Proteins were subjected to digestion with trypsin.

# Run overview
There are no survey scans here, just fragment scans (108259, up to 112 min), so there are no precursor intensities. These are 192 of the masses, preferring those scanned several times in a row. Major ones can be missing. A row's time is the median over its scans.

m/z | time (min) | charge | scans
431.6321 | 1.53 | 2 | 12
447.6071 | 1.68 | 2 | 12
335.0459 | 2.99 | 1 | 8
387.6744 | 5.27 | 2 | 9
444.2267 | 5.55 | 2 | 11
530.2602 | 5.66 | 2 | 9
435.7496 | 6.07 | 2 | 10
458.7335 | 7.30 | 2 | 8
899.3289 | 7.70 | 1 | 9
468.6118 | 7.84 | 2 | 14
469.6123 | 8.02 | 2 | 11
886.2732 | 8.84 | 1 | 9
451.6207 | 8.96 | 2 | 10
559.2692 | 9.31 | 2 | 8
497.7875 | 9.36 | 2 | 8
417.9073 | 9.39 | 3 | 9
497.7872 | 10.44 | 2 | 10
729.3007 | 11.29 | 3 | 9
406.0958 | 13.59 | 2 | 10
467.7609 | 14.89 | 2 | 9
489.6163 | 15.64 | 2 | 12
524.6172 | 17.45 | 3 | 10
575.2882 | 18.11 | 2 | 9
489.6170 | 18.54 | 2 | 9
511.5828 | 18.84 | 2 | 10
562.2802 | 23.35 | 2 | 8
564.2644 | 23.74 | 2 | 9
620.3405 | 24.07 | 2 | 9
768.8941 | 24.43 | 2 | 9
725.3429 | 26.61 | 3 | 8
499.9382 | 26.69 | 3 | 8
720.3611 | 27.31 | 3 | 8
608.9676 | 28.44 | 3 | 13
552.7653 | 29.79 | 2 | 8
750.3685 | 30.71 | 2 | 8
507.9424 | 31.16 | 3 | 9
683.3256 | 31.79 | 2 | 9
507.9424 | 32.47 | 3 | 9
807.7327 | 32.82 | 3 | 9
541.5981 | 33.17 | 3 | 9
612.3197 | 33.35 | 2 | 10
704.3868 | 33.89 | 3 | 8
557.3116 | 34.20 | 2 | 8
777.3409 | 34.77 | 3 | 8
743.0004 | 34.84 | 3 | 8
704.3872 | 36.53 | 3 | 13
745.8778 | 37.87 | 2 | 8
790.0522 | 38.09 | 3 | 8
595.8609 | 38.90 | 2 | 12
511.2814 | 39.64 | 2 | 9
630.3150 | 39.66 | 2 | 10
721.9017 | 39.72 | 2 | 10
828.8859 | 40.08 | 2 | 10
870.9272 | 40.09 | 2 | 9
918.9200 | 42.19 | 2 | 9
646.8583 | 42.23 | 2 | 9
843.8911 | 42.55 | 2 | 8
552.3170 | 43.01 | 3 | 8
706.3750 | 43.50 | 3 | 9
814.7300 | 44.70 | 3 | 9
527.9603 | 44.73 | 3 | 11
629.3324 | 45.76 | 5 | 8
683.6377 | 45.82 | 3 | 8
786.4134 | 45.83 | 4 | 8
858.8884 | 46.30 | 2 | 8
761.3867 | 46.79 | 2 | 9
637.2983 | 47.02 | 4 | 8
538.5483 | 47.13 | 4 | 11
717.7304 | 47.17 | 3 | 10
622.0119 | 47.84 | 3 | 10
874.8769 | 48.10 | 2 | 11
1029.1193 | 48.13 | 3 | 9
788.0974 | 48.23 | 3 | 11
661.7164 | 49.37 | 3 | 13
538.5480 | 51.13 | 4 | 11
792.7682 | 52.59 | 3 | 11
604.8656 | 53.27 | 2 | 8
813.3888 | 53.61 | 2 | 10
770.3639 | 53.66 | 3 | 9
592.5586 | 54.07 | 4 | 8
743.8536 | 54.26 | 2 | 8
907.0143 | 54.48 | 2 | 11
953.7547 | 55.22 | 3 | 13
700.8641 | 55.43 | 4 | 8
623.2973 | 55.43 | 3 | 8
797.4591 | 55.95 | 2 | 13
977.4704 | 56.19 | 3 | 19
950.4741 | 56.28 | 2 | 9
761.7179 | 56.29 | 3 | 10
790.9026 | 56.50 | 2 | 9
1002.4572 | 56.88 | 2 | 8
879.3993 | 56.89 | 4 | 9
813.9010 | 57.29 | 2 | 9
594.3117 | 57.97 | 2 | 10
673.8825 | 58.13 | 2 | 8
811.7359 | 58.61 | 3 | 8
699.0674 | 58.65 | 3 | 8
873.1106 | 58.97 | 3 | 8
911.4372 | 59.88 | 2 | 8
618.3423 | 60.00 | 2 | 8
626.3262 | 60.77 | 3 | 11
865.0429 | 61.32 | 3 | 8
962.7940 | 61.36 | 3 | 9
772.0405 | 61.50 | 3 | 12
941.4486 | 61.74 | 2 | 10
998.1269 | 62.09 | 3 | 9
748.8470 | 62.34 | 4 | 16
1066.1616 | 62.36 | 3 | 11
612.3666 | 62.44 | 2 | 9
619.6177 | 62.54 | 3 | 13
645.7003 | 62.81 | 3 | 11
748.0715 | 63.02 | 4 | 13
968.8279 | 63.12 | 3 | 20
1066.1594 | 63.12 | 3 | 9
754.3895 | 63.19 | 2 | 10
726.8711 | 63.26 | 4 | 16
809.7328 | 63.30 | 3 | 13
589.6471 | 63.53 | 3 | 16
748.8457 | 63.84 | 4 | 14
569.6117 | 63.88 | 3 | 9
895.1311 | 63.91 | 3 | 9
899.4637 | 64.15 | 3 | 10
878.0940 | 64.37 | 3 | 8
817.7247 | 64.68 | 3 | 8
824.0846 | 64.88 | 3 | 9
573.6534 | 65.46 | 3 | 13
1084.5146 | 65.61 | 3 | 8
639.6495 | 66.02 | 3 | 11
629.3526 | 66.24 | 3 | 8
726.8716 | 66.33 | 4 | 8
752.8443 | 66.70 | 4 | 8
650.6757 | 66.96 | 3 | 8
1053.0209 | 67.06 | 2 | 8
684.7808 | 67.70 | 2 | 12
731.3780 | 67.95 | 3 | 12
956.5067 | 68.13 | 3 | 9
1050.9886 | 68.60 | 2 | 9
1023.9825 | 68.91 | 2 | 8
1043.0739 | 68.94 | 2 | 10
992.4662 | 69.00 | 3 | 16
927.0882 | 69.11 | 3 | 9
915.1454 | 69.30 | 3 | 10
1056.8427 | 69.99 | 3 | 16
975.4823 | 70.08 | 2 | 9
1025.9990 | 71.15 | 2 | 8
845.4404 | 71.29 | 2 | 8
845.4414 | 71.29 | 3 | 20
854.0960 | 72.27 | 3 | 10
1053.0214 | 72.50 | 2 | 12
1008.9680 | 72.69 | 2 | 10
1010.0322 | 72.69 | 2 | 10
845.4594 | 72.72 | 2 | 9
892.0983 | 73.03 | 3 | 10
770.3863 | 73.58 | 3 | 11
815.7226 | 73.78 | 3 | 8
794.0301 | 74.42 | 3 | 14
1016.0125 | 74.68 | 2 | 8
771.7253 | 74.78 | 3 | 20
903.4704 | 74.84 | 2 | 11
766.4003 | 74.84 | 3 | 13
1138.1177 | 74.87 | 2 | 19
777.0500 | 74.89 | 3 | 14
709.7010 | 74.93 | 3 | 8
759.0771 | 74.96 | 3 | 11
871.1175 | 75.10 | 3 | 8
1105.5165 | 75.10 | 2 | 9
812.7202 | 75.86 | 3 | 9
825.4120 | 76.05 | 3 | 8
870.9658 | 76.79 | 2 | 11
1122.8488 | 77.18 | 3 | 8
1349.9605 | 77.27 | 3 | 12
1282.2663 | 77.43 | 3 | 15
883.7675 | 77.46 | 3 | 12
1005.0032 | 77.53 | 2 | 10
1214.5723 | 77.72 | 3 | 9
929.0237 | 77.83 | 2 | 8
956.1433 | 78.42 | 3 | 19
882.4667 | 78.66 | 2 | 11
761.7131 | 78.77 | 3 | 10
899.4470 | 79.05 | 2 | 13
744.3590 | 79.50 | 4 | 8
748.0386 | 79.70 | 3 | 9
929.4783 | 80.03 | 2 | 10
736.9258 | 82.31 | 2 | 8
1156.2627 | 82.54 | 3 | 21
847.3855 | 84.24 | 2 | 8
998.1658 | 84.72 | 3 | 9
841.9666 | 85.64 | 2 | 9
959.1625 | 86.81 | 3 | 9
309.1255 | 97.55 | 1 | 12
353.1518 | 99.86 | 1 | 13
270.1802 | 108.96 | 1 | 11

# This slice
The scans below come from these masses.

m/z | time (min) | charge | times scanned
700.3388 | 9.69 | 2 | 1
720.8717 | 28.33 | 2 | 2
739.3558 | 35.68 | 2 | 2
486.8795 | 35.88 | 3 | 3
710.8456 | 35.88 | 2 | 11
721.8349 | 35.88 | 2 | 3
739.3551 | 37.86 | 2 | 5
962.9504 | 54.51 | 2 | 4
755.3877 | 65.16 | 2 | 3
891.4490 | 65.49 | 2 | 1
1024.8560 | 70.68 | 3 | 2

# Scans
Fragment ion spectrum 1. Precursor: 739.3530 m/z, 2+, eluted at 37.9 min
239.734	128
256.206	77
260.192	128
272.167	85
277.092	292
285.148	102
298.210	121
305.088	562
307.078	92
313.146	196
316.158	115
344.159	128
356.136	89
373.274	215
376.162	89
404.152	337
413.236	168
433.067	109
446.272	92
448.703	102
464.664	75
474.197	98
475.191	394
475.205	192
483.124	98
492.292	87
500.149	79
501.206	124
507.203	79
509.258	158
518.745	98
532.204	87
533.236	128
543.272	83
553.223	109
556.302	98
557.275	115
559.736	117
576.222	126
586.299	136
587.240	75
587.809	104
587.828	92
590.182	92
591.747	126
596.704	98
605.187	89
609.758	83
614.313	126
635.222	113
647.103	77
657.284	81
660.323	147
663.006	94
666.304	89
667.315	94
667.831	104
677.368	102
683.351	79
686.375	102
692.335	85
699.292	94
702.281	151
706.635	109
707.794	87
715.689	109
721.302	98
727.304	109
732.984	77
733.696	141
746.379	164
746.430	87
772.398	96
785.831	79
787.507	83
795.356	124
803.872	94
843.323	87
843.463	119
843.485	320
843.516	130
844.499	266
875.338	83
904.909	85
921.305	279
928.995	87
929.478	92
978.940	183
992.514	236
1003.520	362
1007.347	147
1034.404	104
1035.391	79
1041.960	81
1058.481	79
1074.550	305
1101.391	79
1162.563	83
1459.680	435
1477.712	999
Top candidate: (cam)-SC(cam)VAC(cam)GNDIALIK 90%
Peak annotations: y2 (260.192); a2 (277.092); internal IAL (298.210); b2 (305.088); y3 (373.274); a3 (376.162); b3 (404.152); y8-18^2 (413.236); b4 (475.191); b5 (635.222); y12^2 (667.315); y8 (843.485); b8 (921.305); y9 (1003.520); b9 (1034.404); y10 (1074.550)

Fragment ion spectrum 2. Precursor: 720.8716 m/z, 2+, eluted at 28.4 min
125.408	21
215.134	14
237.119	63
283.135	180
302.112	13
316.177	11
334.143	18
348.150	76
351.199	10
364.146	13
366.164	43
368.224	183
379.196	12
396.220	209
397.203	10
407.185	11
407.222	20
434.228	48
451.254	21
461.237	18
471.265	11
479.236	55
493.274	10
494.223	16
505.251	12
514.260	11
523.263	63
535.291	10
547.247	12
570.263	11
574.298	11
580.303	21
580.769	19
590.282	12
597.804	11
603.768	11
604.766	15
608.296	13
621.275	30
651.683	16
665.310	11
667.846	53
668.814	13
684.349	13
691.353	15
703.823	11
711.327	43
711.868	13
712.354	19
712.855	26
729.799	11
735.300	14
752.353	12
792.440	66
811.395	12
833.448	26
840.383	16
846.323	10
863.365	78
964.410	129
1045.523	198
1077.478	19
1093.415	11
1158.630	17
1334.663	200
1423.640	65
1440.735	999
Top candidate: PANIPDTNAISATR 60%
Peak annotations: b3 (283.135); a4 (368.224); b4-17 (379.196); b4 (396.220); y4 (434.228); b5 (493.274); y10-18^2 (514.260); y10^2 (523.263); a6 (580.303); b6-18 (590.282); b6 (608.296); b7-18 (691.353); p-18^2 (711.868); p-17^2 (712.354); p-17^2+i (712.855); y8 (833.448); y10 (1045.523); y11 (1158.630); p (1440.735)

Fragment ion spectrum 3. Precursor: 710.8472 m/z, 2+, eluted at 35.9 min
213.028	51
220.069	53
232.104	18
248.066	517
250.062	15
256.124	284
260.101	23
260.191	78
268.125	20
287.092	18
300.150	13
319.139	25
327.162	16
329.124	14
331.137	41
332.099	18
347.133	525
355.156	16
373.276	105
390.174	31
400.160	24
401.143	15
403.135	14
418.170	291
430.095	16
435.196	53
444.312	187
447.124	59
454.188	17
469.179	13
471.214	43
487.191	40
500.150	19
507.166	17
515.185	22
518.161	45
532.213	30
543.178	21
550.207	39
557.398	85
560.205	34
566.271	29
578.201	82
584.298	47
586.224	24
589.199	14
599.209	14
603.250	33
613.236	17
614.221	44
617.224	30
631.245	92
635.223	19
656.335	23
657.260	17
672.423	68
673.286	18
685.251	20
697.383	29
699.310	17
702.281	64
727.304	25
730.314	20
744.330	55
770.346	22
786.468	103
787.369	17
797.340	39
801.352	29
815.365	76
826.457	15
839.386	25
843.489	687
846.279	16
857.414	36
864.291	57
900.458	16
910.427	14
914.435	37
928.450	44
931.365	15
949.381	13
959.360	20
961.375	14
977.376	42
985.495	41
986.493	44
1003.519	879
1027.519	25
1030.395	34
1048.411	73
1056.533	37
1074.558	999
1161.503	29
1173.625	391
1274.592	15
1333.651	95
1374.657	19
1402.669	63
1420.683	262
Compared with scan 1, this peptide measures about 57.01 Da lighter. Shared peaks include that scan's y2, y3, y8, y9 and y10. Shifted by that mass: that scan's b3 to 347.133, b4 to 418.170, b5 to 578.201, b8 to 864.291, b9 to 977.376.
Top candidate: SC(cam)VAC(cam)GNDIALIK 99%
Peak annotations: a2 (220.069); b2 (248.066); y2 (260.191); a3 (319.139); b3-18 (329.124); internal C(cam)GN (332.099); b3 (347.133); y3 (373.276); a4 (390.174); b4-18 (400.160); internal AC(cam)GN (403.135); b4 (418.170); y4 (444.312); internal C(cam)GND (447.124); a5 (550.207); y5 (557.398); b5 (578.201); b6-18 (617.224); b6 (635.223); y6 (672.423); y7 (786.468); y8-17 (826.457); y8 (843.489); b8-18 (846.279); b8 (864.291); a9 (949.381); b9-18 (959.360); b9 (977.376); y9-18 (985.495); y9-17 (986.493); y9 (1003.519); b10-18 (1030.395); b10 (1048.411); y10-18 (1056.533); y10 (1074.558); b11 (1161.503); y11 (1173.625); b12 (1274.592); y12 (1333.651); p (1420.683)

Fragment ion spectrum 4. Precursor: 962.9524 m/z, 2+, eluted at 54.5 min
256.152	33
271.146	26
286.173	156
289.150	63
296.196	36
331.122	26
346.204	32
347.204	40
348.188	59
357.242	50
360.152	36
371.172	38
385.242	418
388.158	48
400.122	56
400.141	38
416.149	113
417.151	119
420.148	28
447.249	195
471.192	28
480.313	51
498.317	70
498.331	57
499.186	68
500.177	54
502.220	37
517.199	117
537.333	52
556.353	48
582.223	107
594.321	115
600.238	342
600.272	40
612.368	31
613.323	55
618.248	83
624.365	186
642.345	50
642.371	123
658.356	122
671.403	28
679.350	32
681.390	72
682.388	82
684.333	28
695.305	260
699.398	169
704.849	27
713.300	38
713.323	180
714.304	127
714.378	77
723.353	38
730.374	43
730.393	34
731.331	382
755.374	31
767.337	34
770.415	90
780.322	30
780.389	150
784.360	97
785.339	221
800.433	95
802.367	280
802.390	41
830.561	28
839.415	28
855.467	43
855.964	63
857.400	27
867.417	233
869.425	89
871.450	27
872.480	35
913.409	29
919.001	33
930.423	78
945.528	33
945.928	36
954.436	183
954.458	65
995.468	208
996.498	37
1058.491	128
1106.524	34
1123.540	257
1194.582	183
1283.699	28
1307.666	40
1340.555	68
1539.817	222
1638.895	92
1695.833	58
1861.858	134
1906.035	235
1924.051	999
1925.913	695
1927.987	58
Top candidate: DNWTTLAQQSGEFTQAK 99%
Peak annotations: internal TLA (286.173); y3 (346.204); a3 (388.158); b3 (416.149); y4 (447.249); b4-18 (499.186); b4-17 (500.177); b4 (517.199); y5 (594.321); b5-18 (600.238); b5 (618.248); y13^2 (704.849); b6-18 (713.323); b6-17 (714.304); y6 (723.353); b6 (731.331); y14^2 (755.374); y7 (780.389); b7-18 (784.360); b7-17 (785.339); b7 (802.367); y15-18^2 (839.415); y8 (867.417); b8-17 (913.409); b8 (930.423); p-17^2 (954.436); y9 (995.468); b9 (1058.491); y10-17 (1106.524); y10 (1123.540); y11 (1194.582); y12 (1307.666); y15 (1695.833)

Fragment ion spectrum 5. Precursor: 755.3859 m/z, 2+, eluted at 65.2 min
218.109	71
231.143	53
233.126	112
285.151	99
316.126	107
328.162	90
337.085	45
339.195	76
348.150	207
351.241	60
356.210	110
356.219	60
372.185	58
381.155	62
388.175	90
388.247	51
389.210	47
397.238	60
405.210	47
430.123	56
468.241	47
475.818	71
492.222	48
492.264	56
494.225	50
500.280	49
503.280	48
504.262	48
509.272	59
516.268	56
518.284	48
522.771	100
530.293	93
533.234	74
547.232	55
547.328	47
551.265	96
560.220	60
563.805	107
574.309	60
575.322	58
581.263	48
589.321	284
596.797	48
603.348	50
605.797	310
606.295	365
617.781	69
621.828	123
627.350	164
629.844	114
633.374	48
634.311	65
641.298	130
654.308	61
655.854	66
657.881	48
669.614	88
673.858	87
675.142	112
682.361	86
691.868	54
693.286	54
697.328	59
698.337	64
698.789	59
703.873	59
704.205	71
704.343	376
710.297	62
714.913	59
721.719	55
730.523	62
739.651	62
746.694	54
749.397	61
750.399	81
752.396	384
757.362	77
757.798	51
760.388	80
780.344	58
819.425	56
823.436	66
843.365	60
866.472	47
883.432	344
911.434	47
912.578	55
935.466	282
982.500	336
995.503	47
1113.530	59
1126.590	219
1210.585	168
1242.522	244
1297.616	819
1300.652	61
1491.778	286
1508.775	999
Top candidate: IVSPMVMYAITER 99%
Peak annotations: y3-17 (388.175); b4 (397.238); y3 (405.210); y4-18 (500.280); y4 (518.284); y5 (589.321); y10-18^2 (596.797); y10^2 (605.797); y10^2+i (606.295); b6 (627.350); y6 (752.396); y7 (883.432); y8 (982.500); y9 (1113.530); y10 (1210.585); y11 (1297.616)

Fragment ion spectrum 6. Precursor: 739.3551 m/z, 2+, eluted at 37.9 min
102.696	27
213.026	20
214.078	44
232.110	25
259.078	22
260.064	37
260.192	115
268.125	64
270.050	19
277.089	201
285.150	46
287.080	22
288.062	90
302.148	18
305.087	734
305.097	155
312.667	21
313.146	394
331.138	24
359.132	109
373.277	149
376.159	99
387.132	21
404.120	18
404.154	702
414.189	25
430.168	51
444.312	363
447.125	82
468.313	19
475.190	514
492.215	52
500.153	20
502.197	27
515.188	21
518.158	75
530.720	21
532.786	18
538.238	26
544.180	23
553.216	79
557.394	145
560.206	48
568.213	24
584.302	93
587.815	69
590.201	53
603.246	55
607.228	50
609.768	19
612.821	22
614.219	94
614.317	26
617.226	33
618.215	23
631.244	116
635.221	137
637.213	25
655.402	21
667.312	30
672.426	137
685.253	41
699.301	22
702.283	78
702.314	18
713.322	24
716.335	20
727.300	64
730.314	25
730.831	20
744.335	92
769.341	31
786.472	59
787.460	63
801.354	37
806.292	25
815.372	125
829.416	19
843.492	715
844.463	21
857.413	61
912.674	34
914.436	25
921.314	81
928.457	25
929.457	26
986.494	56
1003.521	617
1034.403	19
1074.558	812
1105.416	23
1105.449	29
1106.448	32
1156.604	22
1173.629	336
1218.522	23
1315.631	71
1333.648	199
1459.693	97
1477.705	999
The same precursor as scan 1 and at about the same time. The peaks in common include that scan's b5, b8, b9, y2, y3, y8, y9 and y10.
Top candidate: (cam)-SC(cam)VAC(cam)GNDIALIK 90%
Peak annotations: y2 (260.192); b2-18 (287.080); b2 (305.087); y3 (373.277); a3 (376.159); b3 (404.154); y4 (444.312); internal C(cam)GND (447.125); b4 (475.190); y5 (557.394); a5 (607.228); b5-18 (617.226); b5 (635.221); y6-17 (655.402); y6 (672.426); y7 (786.472); b7 (806.292); y8 (843.492); b8 (921.314); y9-17 (986.494); y9 (1003.521); b9 (1034.403); y10 (1074.558); b10 (1105.449); b10+i (1106.448); y11-17 (1156.604); y11 (1173.629); b11 (1218.522); y12-18 (1315.631); y12 (1333.648); p (1477.705)

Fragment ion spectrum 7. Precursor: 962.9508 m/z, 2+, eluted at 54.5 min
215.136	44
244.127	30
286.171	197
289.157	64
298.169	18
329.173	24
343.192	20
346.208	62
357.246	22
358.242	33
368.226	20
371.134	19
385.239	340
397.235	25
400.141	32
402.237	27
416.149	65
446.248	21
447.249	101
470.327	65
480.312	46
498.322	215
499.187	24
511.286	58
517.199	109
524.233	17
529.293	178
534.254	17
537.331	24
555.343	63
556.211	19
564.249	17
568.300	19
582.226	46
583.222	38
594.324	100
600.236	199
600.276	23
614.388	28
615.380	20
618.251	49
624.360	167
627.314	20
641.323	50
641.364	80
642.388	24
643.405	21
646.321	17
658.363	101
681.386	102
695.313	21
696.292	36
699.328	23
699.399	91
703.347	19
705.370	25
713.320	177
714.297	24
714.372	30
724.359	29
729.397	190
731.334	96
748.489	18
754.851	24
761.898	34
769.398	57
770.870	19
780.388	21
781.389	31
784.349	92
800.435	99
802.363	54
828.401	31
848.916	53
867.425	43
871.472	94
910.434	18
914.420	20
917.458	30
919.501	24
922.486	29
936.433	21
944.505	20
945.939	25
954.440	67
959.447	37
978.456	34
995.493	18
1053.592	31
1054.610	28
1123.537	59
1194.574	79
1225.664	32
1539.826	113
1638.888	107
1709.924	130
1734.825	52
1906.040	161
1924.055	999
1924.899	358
Same precursor as scan 4 and at about the same time. The peaks in common include scan 4's b5, b6, y3, y5, y7, y8, y10 and y11.
Top candidate: DNWTTLAQQSGEFTQAK 99%
Peak annotations: y3 (346.208); b4 (517.199); y5 (594.324); b5-18 (600.236); b5 (618.251); b6-18 (713.320); b6 (731.334); y7 (780.388); y8 (867.425); p-17^2 (954.440); y9-17 (978.456); y10 (1123.537); y11 (1194.574); p (1924.899)

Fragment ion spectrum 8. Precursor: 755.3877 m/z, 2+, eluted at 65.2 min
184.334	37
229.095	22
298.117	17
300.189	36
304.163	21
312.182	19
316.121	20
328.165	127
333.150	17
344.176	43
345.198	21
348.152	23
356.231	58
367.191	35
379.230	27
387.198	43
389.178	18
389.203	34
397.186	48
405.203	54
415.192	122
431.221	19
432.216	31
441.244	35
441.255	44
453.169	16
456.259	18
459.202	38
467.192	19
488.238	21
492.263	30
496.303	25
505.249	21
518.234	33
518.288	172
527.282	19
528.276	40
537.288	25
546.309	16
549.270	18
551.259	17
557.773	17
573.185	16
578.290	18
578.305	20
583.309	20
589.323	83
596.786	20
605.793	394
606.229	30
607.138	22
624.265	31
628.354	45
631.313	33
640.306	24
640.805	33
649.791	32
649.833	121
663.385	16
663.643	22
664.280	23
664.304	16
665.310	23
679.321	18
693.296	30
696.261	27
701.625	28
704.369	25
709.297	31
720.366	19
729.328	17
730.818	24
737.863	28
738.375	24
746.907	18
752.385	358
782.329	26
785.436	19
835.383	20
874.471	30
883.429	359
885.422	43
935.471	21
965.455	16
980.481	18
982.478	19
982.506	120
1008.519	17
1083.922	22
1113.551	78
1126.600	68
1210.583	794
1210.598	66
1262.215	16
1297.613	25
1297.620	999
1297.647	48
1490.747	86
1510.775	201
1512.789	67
The same precursor as scan 5 and at about the same time. Recurring here: that scan's y5, y6, y7, y8, y9, y10, y10^2 and y11.
Top candidate: IVSPMVMYAITER 99%
Peak annotations: b3 (300.189); y2 (304.163); internal PMV (328.165); internal ITE (344.176); b4-18 (379.230); y3-18 (387.198); y3 (405.203); internal PMVM (459.202); y4 (518.288); b5 (528.276); y5 (589.323); y10-18^2 (596.786); y10^2 (605.793); y11-18^2 (640.306); y11-17^2 (640.805); y6 (752.385); y7 (883.429); y8-17 (965.455); y8 (982.506); y9 (1113.551); y10 (1210.598); y11 (1297.620)

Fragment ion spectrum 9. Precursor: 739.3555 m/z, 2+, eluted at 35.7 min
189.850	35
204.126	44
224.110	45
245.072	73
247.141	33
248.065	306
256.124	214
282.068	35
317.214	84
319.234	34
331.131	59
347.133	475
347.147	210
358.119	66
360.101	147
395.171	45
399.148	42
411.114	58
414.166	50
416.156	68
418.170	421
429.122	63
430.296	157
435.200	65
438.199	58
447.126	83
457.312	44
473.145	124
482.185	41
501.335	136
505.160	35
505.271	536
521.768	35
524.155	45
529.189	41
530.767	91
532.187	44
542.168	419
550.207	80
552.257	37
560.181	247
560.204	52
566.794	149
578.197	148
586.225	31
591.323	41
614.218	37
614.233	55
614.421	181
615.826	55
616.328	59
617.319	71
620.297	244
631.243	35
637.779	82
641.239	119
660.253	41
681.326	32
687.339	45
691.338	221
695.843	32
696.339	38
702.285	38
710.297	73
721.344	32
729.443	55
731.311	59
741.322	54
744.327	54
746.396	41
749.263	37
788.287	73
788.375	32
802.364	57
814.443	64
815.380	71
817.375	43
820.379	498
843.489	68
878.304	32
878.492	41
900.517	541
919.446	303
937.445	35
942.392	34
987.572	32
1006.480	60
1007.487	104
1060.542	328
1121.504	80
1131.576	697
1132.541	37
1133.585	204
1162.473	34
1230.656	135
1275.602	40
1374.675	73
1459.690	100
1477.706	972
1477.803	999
Top candidate: no confident match

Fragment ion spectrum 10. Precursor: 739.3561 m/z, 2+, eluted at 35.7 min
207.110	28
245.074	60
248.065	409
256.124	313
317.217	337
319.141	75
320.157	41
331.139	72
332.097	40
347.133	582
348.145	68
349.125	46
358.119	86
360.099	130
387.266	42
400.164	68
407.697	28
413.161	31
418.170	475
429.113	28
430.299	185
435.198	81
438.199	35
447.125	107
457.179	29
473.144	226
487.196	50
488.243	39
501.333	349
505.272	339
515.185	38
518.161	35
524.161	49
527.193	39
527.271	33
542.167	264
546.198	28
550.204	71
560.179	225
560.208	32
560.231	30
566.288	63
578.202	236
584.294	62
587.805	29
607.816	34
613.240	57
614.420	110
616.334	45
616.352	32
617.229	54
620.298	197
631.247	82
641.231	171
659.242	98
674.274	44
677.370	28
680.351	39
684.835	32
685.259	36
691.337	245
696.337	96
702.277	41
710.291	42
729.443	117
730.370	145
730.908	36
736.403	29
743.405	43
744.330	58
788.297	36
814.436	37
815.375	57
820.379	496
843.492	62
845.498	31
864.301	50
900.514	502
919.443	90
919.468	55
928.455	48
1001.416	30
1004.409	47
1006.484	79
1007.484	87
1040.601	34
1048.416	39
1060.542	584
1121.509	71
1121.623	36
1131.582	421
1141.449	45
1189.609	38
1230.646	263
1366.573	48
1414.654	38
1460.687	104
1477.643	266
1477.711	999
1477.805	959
Top candidate: no peptide assigned

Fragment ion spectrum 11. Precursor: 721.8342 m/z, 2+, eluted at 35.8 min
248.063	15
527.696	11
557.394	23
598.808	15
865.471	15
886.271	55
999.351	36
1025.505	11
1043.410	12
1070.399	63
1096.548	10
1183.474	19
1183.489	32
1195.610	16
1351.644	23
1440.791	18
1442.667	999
Against scan 3, the neutral mass is about 21.97 Da heavier. Shared peaks include scan 3's y5. Shifted by that mass: that scan's b8 to 886.271, b9 to 999.351, b10 to 1070.399, b11 to 1183.489, y8 to 865.471.
Top candidate: SC(cam)VAC(cam)GNDIALIK with a sodium ion in place of a proton (+21.982 Da) (unlocalised) 90%
Peak annotations: y5 (557.394); y8 (865.471); b8 (886.271); b9 (999.351); y9 (1025.505); b10 (1070.399); y10 (1096.548); b11 (1183.489); y11 (1195.610); p (1442.667)

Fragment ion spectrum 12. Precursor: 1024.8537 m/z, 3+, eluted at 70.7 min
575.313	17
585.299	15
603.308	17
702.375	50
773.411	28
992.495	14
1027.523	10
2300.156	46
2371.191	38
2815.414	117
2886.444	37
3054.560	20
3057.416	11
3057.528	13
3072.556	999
Top candidate: VSAPTFVAPESGLNDNLNGVERPVSFDIK 60%
Peak annotations: a6 (575.313); b6-18 (585.299); b6 (603.308); b7 (702.375); b8 (773.411); y21 (2300.156); y22 (2371.191); y26 (2815.414); y27 (2886.444); p (3072.556)

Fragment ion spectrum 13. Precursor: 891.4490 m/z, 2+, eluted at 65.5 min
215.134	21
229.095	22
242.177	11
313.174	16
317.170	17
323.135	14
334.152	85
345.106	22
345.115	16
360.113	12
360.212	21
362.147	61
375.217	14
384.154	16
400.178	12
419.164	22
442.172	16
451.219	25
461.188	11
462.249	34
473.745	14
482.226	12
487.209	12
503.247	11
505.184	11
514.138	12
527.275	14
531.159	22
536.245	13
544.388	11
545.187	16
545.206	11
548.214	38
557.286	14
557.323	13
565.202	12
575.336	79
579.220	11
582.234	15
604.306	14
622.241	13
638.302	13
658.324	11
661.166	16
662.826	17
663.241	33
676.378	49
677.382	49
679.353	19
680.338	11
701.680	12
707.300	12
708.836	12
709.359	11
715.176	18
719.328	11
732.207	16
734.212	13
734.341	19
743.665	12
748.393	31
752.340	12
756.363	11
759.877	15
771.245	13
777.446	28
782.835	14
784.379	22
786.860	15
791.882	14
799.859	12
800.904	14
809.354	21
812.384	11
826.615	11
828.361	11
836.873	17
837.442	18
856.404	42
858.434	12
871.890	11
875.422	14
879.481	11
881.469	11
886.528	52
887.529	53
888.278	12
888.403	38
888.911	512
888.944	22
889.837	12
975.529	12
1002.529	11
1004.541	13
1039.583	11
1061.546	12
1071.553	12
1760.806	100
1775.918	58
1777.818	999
Top candidate: no peptide assigned

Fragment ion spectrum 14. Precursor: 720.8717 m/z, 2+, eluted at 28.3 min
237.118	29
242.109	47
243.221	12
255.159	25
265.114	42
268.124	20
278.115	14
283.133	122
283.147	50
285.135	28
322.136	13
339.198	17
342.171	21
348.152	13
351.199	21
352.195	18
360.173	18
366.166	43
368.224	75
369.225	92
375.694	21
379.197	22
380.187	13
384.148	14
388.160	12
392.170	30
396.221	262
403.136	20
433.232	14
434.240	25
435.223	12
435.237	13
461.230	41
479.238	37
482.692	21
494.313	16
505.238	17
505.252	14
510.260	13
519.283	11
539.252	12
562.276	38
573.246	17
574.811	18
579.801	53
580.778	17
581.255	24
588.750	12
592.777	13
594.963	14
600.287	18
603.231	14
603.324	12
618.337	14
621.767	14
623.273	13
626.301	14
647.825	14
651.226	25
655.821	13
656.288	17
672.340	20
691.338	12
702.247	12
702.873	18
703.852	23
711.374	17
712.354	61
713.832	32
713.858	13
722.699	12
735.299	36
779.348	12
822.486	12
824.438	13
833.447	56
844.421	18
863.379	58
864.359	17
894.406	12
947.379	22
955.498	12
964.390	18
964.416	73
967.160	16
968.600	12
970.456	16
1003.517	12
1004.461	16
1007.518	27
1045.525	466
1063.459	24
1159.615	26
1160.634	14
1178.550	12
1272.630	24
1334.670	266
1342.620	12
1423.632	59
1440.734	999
Top candidate: PANIPDTNAISATR 80%
Peak annotations: b3 (283.133); b4-17 (379.197); b4 (396.221); y4 (434.240); y11^2 (579.801); y13^2 (672.340); b7-18 (691.338); p-17^2 (712.354); y8 (833.447); b10 (1007.518); y10 (1045.525); y12 (1272.630); p (1440.734)

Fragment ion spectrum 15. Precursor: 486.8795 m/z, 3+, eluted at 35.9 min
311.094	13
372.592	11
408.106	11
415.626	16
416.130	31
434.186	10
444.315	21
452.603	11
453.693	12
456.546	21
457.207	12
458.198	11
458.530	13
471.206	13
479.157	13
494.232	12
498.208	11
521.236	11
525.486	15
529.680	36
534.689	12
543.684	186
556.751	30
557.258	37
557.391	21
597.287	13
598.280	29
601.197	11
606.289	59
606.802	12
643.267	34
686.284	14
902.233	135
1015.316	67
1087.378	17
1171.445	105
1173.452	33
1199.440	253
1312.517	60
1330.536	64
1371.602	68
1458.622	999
Compared with scan 6, this peptide measures about 19.08 Da lighter. Shared peaks include that scan's y4 and y5. Shifted by that mass: that scan's b8 to 902.233, b9 to 1015.316, b11 to 1199.440.
Top candidate: SC(cam)VAC(cam)GNDIALIK plus a calcium ion in place of two protons (+37.947 Da), site not determined 90%
Peak annotations: y4 (444.315); y9^2 (521.236); y10^2 (556.751); y5 (557.391); y11-18^2 (597.287); y11^2 (606.289); b8 (902.233); b9 (1015.316); a11 (1171.445); b11 (1199.440); b12 (1312.517); y12 (1371.602); p (1458.622)

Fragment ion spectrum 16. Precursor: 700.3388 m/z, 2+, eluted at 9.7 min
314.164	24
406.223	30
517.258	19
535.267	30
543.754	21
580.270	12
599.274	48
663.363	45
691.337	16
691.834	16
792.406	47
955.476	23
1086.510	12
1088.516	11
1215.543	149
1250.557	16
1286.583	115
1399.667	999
Top candidate: LAEMYEKETGTK 99%
Peak annotations: b3 (314.164); y4 (406.223); y5-18 (517.258); y5 (535.267); y9^2 (543.754); y10-18^2 (599.274); y6 (663.363); p-18^2 (691.337); p-17^2 (691.834); y7 (792.406); y8 (955.476); y9 (1086.510); y10 (1215.543); y11 (1286.583); p (1399.667)

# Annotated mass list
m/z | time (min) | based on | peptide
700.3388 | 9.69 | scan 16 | LAEMYEKETGTK
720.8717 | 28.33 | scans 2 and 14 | PANIPDTNAISATR (uncertain)
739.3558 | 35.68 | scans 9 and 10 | not assigned
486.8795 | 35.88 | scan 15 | SC(cam)VAC(cam)GNDIALIK with a calcium ion in place of two protons (+37.947 Da) (unlocalised)
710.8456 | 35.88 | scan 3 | SC(cam)VAC(cam)GNDIALIK
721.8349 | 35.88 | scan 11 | SC(cam)VAC(cam)GNDIALIK plus a sodium ion in place of a proton (+21.982 Da), site not determined
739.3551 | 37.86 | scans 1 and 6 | (cam)-SC(cam)VAC(cam)GNDIALIK
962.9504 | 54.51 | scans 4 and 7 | DNWTTLAQQSGEFTQAK
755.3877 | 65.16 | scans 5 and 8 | IVSPMVMYAITER
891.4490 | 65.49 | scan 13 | not assigned
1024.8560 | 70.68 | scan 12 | VSAPTFVAPESGLNDNLNGVERPVSFDIK (uncertain)